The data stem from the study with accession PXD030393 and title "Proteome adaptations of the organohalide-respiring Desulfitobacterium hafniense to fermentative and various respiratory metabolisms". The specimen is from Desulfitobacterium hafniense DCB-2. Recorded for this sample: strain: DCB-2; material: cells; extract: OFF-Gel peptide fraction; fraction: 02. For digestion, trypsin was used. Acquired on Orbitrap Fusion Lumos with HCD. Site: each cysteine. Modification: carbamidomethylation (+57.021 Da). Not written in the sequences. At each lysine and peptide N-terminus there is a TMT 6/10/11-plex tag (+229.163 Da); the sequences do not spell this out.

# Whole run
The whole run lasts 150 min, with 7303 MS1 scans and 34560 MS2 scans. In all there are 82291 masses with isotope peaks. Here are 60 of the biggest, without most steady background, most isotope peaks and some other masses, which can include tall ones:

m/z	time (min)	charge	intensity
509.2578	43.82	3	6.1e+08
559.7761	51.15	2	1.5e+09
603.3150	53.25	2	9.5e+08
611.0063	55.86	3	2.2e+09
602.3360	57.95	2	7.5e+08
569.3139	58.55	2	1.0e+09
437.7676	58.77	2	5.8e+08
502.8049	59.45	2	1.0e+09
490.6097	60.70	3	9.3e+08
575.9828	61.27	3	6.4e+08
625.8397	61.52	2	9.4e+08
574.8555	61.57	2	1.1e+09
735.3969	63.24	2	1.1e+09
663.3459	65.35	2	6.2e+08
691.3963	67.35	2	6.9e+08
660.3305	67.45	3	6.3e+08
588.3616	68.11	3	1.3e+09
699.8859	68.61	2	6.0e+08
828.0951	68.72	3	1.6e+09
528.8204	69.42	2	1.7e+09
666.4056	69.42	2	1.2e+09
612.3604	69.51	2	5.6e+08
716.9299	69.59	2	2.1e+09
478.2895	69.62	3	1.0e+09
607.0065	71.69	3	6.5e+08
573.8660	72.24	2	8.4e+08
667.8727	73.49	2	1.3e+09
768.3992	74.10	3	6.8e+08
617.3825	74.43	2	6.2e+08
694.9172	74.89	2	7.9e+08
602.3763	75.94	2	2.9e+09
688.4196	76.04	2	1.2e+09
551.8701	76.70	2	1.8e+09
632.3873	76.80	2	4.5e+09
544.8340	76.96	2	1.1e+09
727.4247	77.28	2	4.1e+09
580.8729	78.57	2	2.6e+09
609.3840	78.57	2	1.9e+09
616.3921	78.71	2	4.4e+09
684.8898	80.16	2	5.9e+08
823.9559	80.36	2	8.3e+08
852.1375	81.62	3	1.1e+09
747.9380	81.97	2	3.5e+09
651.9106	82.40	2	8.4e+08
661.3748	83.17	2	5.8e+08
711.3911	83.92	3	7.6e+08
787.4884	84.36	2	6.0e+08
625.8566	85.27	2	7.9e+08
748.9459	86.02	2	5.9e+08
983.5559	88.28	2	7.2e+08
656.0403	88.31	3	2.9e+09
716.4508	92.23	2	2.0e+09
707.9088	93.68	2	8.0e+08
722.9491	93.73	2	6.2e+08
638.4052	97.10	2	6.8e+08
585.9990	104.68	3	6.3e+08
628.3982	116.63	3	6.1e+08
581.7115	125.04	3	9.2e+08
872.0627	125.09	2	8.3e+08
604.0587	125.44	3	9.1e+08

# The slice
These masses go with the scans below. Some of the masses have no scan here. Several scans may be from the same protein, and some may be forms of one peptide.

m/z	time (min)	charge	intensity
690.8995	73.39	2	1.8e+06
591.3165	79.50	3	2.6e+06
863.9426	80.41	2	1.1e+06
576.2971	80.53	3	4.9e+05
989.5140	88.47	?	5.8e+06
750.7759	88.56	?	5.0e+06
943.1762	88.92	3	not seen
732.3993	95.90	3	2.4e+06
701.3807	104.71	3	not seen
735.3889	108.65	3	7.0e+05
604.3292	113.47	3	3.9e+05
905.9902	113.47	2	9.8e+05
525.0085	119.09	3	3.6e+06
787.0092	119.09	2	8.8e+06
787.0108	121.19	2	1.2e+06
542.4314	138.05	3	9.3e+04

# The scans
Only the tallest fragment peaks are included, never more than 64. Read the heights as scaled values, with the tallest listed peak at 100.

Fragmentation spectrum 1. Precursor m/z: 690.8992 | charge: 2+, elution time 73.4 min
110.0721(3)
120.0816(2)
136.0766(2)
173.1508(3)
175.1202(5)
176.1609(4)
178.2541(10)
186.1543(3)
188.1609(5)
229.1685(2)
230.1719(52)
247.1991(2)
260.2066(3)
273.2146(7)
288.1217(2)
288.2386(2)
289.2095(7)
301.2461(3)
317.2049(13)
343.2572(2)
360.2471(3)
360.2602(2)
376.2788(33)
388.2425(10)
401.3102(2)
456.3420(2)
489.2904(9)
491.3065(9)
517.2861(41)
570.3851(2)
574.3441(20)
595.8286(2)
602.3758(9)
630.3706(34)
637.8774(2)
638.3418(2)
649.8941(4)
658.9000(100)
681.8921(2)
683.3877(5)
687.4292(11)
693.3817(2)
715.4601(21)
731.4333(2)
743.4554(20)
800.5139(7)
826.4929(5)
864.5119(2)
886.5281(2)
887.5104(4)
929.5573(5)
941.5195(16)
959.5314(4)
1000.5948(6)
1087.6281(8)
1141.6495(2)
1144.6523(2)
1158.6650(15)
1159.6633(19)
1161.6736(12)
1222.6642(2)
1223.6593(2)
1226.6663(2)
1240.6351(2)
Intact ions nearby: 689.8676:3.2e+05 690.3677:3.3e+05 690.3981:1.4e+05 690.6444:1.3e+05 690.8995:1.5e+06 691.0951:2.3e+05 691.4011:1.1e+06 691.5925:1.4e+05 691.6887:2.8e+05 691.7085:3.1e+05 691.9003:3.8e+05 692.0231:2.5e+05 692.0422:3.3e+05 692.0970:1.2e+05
Ions assigned: y1 +K (376.2788) | y2 +D (491.3065) | y3 +M(+15.99) (638.3418) | y5 +LI (864.5119) | b1 +S (317.2049) | b2 +A (388.2425) | b3 +E (517.2861) | b4 +L (630.3706) | b5 +I (743.4554) | y3-64 (574.3441) | y4-64 (687.4292) | y5-64 (800.5139) | y6-64 (929.5573) | y7-64 (1000.5948) | b6-64 (826.4929) | b7-64 (941.5195) | a1 (289.2095) | a2 (360.2471) | a3 (489.2904) | a4 (602.3758) | a5 (715.4601) | parent-64^2+ (658.9000) | parent-18^2+ (681.8921) | whole tag (230.1719)
Candidates, best first: {"SAELIM(+15.99)DK": 0.99}

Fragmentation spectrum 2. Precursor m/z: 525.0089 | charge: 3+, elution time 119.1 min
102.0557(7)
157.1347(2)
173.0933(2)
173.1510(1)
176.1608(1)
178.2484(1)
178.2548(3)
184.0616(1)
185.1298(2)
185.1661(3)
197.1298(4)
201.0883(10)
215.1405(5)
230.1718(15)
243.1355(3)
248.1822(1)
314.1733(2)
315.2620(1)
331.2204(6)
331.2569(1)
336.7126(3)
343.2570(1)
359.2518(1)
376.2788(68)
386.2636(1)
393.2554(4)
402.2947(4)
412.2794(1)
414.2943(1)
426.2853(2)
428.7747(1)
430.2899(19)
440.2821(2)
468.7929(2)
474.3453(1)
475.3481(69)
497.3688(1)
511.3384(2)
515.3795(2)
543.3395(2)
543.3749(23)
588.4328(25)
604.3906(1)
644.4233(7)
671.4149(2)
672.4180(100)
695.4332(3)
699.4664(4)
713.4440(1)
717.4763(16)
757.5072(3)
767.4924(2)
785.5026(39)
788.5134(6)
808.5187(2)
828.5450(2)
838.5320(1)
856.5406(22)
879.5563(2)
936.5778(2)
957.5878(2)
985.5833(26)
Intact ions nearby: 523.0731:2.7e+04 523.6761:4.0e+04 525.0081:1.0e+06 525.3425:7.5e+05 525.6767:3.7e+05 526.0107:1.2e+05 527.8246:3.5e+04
Ions assigned: y1 +K (376.2788) | y4 +DII (717.4763) | y5 +A (788.5134) | b2 +SL (430.2899) | b3 +I (543.3749) | b4 +E (672.4180) | b5 +L (785.5026) | b6 +A (856.5406) | y1-17 (359.2518) | y4-18 (699.4664) | b2-18 (412.2794) | b5-18 (767.4924) | b6-18 (838.5320) | a2 (402.2947) | a3 (515.3795) | a4 (644.4233) | a5 (757.5072) | a6 (828.5450) | int. LA-28 (157.1347) | int. LA (185.1298) | int. IE-28 (215.1405) | int. IE (243.1355) | int. ELA (314.1733) | immonium E (102.0557) | whole tag (230.1718)
Candidates, best first: {"SLIELADIIK": 0.98}

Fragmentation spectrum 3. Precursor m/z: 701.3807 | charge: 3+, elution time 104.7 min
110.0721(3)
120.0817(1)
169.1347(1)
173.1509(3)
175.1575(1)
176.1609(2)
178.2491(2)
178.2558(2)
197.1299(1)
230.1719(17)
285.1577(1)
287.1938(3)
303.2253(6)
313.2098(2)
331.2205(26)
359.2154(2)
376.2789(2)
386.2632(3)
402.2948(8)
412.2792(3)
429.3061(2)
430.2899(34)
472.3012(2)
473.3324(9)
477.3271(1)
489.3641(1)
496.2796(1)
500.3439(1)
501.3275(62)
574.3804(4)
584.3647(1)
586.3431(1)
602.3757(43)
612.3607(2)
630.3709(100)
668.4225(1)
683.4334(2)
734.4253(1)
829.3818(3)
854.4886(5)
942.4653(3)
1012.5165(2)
Ions assigned: y6 (734.4253) | y8 +YD (1012.5165) | b1 +E (359.2154) | b2 +L (472.3012) | b4 +PV (668.4225) | b6 +AD (854.4886) | b7^2+ +H (496.2796) | a1 (331.2205) | immonium H (110.0721) | immonium F (120.0817) | whole tag (230.1719)
Candidates, best first: {"ELPVADHVYDLFTPTR": 0.85}

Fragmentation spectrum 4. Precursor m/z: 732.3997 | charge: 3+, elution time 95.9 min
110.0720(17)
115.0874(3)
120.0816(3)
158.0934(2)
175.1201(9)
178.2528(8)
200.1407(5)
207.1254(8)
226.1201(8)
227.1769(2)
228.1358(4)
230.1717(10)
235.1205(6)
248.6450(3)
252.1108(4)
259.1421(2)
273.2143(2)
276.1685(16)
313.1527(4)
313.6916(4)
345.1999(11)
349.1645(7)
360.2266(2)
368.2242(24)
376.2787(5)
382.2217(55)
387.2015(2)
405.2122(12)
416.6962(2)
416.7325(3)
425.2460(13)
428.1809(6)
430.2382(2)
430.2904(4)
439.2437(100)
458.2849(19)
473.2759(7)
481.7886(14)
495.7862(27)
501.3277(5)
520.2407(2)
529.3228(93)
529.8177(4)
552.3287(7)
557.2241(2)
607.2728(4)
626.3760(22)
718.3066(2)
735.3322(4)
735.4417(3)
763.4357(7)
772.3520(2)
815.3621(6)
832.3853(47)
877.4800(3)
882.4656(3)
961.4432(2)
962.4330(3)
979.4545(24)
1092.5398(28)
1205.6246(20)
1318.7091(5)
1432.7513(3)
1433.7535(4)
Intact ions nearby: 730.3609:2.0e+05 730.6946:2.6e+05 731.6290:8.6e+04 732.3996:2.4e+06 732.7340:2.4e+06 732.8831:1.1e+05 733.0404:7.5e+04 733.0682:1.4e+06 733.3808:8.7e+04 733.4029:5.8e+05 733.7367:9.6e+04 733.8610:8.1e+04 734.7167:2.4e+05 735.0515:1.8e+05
Ions assigned: y1 +R (175.1201) | y2 +T (276.1685) | y3 +E (405.2122) | y4 +D (520.2407) | y5 +S (607.2728) | y6 +Q (735.3322) | y7 +P (832.3853) | y7^2+ (416.6962) | y8 +F (979.4545) | y9 +L (1092.5398) | y10 +L (1205.6246) | y11 +I (1318.7091) | y12 +N (1432.7513) | b1 +D (345.1999) | b2 +L (458.2849) | b3 +A (529.3228) | b4 +P (626.3760) | b5 +H (763.4357) | b5^2+ (382.2217) | b6 +N (877.4800) | b6^2+ (439.2437) | b7^2+ +I (495.7862) | b8^2+ +L (552.3287) | y1-17 (158.0934) | y2-17 (259.1421) | y3-18 (387.2015) | y4-17^2+ (252.1108) | y6-17 (718.3066) | y7-17 (815.3621) | y8-18 (961.4432) | y8-17 (962.4330) | b6-18^2+ (430.2382) | a2 (430.2904) | a3 (501.3277) | a5 (735.4417) | int. NI-28 (200.1407) | int. PH-28 (207.1254) | int. PQ (226.1201) | int. IL (227.1769) | int. NI (228.1358) | int. PH (235.1205) | int. PQS (313.1527) | int. PHN (349.1645) | int. PQSD (428.1809) | int. PQSDE (557.2241) | immonium H (110.0720) | immonium F (120.0816) | whole tag (230.1717) | y12 isotope (1433.7535)
Candidates, best first: {"DLAPHNILLFPQSDETR": 0.99}

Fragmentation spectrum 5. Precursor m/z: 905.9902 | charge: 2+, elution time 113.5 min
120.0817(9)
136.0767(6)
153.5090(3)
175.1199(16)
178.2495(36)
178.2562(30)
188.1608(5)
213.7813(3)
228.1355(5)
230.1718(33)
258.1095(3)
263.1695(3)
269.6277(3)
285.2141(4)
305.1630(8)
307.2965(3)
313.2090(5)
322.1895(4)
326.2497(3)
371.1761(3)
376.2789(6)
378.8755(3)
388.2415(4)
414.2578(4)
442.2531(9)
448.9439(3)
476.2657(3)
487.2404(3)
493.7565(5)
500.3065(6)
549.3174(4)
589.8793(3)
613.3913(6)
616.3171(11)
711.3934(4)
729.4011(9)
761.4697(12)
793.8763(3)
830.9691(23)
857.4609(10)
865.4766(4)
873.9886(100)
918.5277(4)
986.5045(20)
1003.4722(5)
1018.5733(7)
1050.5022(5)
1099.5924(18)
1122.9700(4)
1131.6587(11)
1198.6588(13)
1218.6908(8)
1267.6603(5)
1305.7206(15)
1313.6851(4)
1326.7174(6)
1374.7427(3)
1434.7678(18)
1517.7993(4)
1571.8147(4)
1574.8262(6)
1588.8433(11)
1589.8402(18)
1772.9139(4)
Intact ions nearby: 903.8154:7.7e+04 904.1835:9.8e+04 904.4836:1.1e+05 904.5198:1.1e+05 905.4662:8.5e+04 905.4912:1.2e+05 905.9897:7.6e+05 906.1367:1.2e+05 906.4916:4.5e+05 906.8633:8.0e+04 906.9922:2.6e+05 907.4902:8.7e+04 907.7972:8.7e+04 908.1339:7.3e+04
Ions assigned: y1 +R (175.1199) | y2 +F (322.1895) | y4 +QV (549.3174) | y6 +LV (761.4697) | y8 +QE (1018.5733) | y9 +L (1131.6587) | y10 +S (1218.6908) | y11 +S (1305.7206) | y12 +E (1434.7678) | b7 (1050.5022) | y2-17 (305.1630) | b2-64 (442.2531) | b4-64 (616.3171) | b5-64 (729.4011) | b6-64 (857.4609) | b7-64 (986.5045) | b8-64 (1099.5924) | b9-64 (1198.6588) | b10-64 (1326.7174) | parent-64^2+ (873.9886) | immonium F (120.0817) | whole tag (230.1718)
Candidates, best first: {"M(+15.99)ESSLQELVQVFR": 0.99}

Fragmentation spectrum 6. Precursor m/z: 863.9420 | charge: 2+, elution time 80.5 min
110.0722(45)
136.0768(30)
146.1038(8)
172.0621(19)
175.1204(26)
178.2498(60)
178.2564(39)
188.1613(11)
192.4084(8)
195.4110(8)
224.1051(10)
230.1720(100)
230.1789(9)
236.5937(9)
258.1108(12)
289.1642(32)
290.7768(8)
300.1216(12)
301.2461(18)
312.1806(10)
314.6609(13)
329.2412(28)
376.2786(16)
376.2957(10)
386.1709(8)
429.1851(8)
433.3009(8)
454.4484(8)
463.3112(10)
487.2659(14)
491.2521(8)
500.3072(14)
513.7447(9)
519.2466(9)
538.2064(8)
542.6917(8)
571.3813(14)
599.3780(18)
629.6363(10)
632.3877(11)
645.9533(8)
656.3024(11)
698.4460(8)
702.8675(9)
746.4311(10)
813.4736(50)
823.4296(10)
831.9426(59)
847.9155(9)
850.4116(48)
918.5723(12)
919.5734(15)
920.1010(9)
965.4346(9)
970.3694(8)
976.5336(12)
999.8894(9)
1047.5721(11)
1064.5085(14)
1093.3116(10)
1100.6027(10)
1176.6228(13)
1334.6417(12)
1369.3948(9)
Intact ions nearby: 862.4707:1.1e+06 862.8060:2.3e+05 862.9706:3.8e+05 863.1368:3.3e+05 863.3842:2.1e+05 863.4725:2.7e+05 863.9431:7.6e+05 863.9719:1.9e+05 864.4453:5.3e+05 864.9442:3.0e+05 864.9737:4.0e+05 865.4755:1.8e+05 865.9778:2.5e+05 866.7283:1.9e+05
Ions assigned: y1 +R (175.1204) | b1 +V (329.2412) | b3 +NG (500.3072) | b4 +V (599.3780) | b5 +V (698.4460) | b6 +D (813.4736) | b7 +Y (976.5336) | b8 +A (1047.5721) | b9 +E (1176.6228) | y5-64 (487.2659) | y8-64 (850.4116) | y9-64 (965.4346) | y10-64 (1064.5085) | y13-64 (1334.6417) | a1 (301.2461) | a4 (571.3813) | parent-64^2+ (831.9426) | immonium Y (136.0768) | whole tag (230.1720)
Candidates, best first: {"VNGVVDYAEATM(+15.99)GR": 0.99}

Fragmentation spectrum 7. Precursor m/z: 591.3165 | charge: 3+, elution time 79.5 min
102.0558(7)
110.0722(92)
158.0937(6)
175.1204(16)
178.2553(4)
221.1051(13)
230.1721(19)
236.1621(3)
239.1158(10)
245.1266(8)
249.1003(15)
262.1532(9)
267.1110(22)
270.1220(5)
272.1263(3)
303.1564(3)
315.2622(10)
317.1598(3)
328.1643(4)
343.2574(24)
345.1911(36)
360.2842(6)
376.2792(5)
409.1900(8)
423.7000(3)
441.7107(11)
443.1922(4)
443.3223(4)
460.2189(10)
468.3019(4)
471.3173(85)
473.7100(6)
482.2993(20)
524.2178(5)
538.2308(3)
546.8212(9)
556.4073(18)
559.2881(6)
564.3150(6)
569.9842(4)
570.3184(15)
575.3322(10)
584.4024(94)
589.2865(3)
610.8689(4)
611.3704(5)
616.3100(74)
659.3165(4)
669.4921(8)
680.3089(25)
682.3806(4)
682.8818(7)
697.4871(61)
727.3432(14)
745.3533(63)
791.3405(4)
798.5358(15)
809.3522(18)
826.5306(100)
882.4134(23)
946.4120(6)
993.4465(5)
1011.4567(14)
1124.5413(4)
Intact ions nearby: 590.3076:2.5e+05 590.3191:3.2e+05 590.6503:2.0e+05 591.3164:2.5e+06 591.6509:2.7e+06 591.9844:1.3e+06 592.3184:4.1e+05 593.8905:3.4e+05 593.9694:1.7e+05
Ions assigned: y1 +R (175.1204) | y2 +S (262.1532) | y3 +M(+15.99) (409.1900) | y4 +D (524.2178) | y6 +GV (680.3089) | y7 +E (809.3522) | y8 +H (946.4120) | y8^2+ (473.7100) | y9^2+ +E (538.2308) | b1 +I (343.2574) | b2 +Q (471.3173) | b3 +L (584.4024) | b4 +L (697.4871) | b5 +E (826.5306) | b6^2+ +H (482.2993) | b7^2+ +E (546.8212) | b8^2+ +G (575.3322) | b10^2+ +VD (682.3806) | y1-17 (158.0937) | y2-17 (245.1266) | y3-64 (345.1911) | y4-64 (460.2189) | y5-64 (559.2881) | y6-64 (616.3100) | y7-64 (745.3533) | y7-18 (791.3405) | y8-64 (882.4134) | y8-64^2+ (441.7107) | y9-64 (1011.4567) | y10-64 (1124.5413) | a1 (315.2622) | a2 (443.3223) | a3 (556.4073) | a4 (669.4921) | a5 (798.5358) | parent-64^3+ (569.9842) | int. EH-28 (239.1158) | int. EH-18 (249.1003) | int. EH (267.1110) | int. GVD (272.1263) | immonium E (102.0558) | immonium H (110.0722) | whole tag (230.1721)
Candidates, best first: {"IQLLEHEGVDM(+15.99)SR": 0.99}

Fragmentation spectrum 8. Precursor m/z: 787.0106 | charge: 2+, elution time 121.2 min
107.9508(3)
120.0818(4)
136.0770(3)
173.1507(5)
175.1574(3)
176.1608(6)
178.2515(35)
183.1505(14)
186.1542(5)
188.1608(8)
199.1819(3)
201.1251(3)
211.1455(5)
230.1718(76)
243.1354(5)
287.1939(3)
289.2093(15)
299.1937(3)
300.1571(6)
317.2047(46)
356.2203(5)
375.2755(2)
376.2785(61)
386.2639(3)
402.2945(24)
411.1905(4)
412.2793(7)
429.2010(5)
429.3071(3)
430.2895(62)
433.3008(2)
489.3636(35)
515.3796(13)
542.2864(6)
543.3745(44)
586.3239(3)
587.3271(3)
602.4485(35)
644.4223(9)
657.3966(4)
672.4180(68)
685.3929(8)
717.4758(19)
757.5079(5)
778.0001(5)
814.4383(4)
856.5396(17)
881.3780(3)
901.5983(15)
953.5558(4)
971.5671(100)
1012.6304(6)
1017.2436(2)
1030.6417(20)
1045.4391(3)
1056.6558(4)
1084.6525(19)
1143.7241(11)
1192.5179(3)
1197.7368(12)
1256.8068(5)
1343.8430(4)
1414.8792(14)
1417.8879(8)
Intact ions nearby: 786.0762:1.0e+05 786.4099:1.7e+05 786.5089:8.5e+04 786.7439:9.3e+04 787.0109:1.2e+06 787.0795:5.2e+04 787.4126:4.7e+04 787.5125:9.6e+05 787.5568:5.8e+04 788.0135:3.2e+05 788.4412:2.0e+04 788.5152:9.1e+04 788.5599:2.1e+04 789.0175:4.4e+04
The same neutral mass as scan 2, in a different charge state, but 2 min later. Shared peaks include scan 2's b2, b3, b4, b6, y1 and y4.
Ions assigned: y1 +K (376.2785) | y2 +I (489.3636) | y3 +I (602.4485) | y4 +D (717.4758) | y6 +LA (901.5983) | y7 +E (1030.6417) | y8 +I (1143.7241) | y9 +L (1256.8068) | b1 +S (317.2047) | b2 +L (430.2895) | b3 +I (543.3745) | b4 +E (672.4180) | b6 +LA (856.5396) | b7 +D (971.5671) | b8 +I (1084.6525) | b9 +I (1197.7368) | y7-18 (1012.6304) | b2-18 (412.2793) | b7-18 (953.5558) | a1 (289.2093) | a2 (402.2945) | a3 (515.3796) | a4 (644.4223) | a8 (1056.6558) | parent-18^2+ (778.0001) | int. IE (243.1354) | int. LAD (300.1571) | int. LIE (356.2203) | int. ELAD (429.2010) | whole tag (230.1718)
Candidates, best first: {"SLIELADIIK": 0.99}

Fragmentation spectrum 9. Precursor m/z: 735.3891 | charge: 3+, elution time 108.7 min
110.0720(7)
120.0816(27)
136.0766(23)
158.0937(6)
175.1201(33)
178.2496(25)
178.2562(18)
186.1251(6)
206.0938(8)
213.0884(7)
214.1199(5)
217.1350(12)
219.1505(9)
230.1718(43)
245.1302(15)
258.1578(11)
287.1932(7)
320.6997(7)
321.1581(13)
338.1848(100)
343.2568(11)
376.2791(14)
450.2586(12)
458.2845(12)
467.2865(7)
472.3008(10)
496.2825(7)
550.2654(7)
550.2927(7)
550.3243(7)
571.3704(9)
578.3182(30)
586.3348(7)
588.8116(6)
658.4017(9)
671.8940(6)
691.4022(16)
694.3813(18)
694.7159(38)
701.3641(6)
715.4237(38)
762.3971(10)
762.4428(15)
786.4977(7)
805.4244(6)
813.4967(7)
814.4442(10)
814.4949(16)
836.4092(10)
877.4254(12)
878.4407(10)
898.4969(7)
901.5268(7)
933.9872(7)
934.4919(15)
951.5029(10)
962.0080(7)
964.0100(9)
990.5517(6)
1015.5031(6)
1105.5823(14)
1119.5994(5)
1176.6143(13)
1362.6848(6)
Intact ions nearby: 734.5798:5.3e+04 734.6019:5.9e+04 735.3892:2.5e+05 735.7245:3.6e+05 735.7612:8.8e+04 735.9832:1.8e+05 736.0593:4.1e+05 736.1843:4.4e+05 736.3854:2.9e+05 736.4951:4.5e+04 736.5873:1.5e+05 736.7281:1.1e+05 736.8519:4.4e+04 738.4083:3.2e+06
Ions assigned: y1 +R (175.1201) | y2 +Y (338.1848) | y4 +PD (550.2654) | y8^2+ (550.2927) | b1 +G (287.1932) | b2 +Y (450.2586) | b3 +Q (578.3182) | b4 +I (691.4022) | b5 +A (762.4428) | b7 +LD (990.5517) | b8 +D (1105.5823) | b14^2+ (933.9872) | y1-17 (158.0937) | y2-17 (321.1581) | y6-17 (836.4092) | y7-18 (934.4919) | a3 (550.3243) | int. PD (213.0884) | immonium F (120.0816) | immonium Y (136.0766) | whole tag (230.1718)
Candidates, best first: {"GYQIALDDFVFRPDYR": 0.99}

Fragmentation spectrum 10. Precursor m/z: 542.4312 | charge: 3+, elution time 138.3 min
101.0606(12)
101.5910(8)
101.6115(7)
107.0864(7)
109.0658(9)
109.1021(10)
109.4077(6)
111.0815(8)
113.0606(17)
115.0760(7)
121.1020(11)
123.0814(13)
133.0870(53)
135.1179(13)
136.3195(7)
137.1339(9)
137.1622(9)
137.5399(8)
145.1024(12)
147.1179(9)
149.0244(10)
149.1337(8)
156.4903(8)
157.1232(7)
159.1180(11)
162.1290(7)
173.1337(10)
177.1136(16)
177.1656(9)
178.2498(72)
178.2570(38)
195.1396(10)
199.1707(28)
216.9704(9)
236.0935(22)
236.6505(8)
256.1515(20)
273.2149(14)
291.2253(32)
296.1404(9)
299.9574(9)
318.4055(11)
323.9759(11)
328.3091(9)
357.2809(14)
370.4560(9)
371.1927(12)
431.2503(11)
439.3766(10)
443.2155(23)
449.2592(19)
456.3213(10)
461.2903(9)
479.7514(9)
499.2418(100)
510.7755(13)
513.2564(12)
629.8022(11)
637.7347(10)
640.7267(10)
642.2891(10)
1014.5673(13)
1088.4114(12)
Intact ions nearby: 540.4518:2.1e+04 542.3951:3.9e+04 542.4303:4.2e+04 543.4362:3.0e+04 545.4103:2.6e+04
Ions assigned: no ion series assigned
Candidates, best first: no peptide assigned

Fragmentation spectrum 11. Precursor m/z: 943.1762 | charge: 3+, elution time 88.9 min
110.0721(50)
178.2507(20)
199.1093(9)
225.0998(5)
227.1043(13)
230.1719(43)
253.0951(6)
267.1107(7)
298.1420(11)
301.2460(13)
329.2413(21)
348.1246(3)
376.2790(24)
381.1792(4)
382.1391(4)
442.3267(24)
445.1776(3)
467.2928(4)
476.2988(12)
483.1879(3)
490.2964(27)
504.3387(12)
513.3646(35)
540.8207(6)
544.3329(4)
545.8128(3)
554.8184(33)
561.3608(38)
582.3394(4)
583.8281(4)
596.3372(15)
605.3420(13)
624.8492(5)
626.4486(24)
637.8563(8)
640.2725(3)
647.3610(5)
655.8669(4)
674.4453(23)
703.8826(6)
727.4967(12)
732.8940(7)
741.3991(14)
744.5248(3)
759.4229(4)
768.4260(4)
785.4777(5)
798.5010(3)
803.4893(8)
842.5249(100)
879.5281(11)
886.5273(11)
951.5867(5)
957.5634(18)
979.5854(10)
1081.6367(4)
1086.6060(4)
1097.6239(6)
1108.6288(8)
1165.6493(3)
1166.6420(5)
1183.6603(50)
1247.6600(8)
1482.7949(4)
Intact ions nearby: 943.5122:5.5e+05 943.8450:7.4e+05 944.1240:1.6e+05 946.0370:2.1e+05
Ions assigned: y1 +K (376.2790) | y2 +Q (504.3387) | y3 +G (561.3608) | y4 +L (674.4453) | y5 +E (803.4893) | y9 (1247.6600) | b1 +V (329.2413) | b2 +L (442.3267) | b3 +A (513.3646) | b4 +L (626.4486) | b5 +T (727.4967) | b6 +D (842.5249) | b7 +H (979.5854) | b7^2+ (490.2964) | b8 +E (1108.6288) | b8^2+ (554.8184) | b9^2+ +T (605.3420) | b10^2+ +T (655.8669) | b12^2+ +NG (741.3991) | y3-17 (544.3329) | y5-18 (785.4777) | y6-64 (886.5273) | y7-64 (957.5634) | y8-64 (1086.6060) | y9-64 (1183.6603) | b8-18^2+ (545.8128) | b9-18^2+ (596.3372) | b11-18^2+ (703.8826) | a1 (301.2460) | a7 (951.5867) | int. PE-28 (199.1093) | int. DH-28 (225.0998) | int. PE (227.1043) | int. DH (253.0951) | int. HE (267.1107) | int. PEA (298.1420) | int. EAM(+15.99) (348.1246) | int. DHE (382.1391) | int. PEAM(+15.99) (445.1776) | int. TDHE (483.1879) | immonium H (110.0721) | whole tag (230.1719)
Candidates, best first: {"VLALTDHETTNGVPEAM(+15.99)ELGQK": 0.99}

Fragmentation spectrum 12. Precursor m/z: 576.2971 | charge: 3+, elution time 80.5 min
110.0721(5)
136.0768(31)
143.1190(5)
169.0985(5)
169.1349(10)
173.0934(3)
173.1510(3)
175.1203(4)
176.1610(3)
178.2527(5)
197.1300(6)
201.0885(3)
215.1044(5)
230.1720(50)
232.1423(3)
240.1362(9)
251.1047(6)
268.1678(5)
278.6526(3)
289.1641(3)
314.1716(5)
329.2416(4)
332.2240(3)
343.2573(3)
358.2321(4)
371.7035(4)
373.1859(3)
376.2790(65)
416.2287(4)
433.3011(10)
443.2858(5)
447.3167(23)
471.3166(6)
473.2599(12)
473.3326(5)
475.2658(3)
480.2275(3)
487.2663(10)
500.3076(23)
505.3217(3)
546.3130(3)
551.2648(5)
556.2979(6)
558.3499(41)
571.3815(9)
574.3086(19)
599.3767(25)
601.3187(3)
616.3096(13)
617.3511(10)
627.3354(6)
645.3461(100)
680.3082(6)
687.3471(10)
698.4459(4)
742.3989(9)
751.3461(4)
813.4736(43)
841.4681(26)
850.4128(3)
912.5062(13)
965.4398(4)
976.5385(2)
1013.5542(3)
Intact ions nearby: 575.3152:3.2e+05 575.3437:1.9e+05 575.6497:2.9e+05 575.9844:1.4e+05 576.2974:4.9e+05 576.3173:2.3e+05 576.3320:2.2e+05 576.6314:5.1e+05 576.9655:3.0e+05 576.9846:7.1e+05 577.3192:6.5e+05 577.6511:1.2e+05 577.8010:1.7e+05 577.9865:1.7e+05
The same neutral mass as scan 6, at another charge and at about the same time. The peaks in common include scan 6's b1, b3, b4, b5, b6, b7 and y1.
Ions assigned: y1 +R (175.1203) | y2 +G (232.1423) | y4 +TM(+15.99) (480.2275) | y5 +A (551.2648) | y6 +E (680.3082) | y7 +A (751.3461) | b1 +V (329.2416) | b2 +N (443.2858) | b3 +G (500.3076) | b4 +V (599.3767) | b5 +V (698.4459) | b6 +D (813.4736) | b7 +Y (976.5385) | y4-64 (416.2287) | y5-64 (487.2663) | y6-64 (616.3096) | y7-64 (687.3471) | y8-64 (850.4128) | y9-64 (965.4398) | a4 (571.3815) | int. VVD (314.1716) | immonium Y (136.0768) | whole tag (230.1720)
Candidates, best first: {"VNGVVDYAEATM(+15.99)GR": 0.99}

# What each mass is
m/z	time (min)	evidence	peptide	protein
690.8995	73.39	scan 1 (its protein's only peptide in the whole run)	SAELIM(+15.99)DK	Metal dependent phosphohydrolase (B8FVP2) (rests on one peptide)
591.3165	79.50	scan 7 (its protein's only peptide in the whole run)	IQLLEHEGVDM(+15.99)SR	Methylated-DNA--protein-cysteine methyltransferase (B8FXP5) (rests on one peptide)
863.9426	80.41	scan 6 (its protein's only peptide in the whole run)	VNGVVDYAEATM(+15.99)GR	Amino acid permease-associated region (B8FVB0) (rests on one peptide)
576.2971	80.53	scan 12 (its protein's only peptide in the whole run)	VNGVVDYAEATM(+15.99)GR	Amino acid permease-associated region (B8FVB0) (rests on one peptide)
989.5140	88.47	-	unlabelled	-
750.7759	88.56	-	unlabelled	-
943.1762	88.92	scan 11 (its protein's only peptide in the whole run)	VLALTDHETTNGVPEAM(+15.99)ELGQK	PHP domain protein (B8FYQ7) (rests on one peptide)
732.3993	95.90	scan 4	DLAPHNILLFPQSDETR	Serine/threonine protein kinase (B8FRF8)
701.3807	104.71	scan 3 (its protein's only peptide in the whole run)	ELPVADHVYDLFTPTR	Transcriptional regulator, MerR family (B8G0M5) (rests on one peptide)
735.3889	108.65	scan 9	GYQIALDDFVFRPDYR	Diguanylate phosphodiesterase (B8FQS4)
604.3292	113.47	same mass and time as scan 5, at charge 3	M(+15.99)ESSLQELVQVFR	Serine/threonine protein kinase (B8FRF8)
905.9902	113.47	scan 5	M(+15.99)ESSLQELVQVFR	Serine/threonine protein kinase (B8FRF8)
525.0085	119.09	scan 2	SLIELADIIK	Diguanylate phosphodiesterase (B8FQS4)
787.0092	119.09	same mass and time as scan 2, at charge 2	SLIELADIIK	Diguanylate phosphodiesterase (B8FQS4)
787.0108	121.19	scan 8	SLIELADIIK	Diguanylate phosphodiesterase (B8FQS4)
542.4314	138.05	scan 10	unlabelled	-

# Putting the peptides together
- Scans 2, 8 and 9: 2 peptides of Diguanylate phosphodiesterase (Dhaf_3594, B8FQS4). These scans cover residues 110-135 of its 402 residues.
- Scans 4 and 5: 2 peptides of Serine/threonine protein kinase (Dhaf_2036, B8FRF8). These scans cover residues 1-13 and 401-417 of its 709 residues.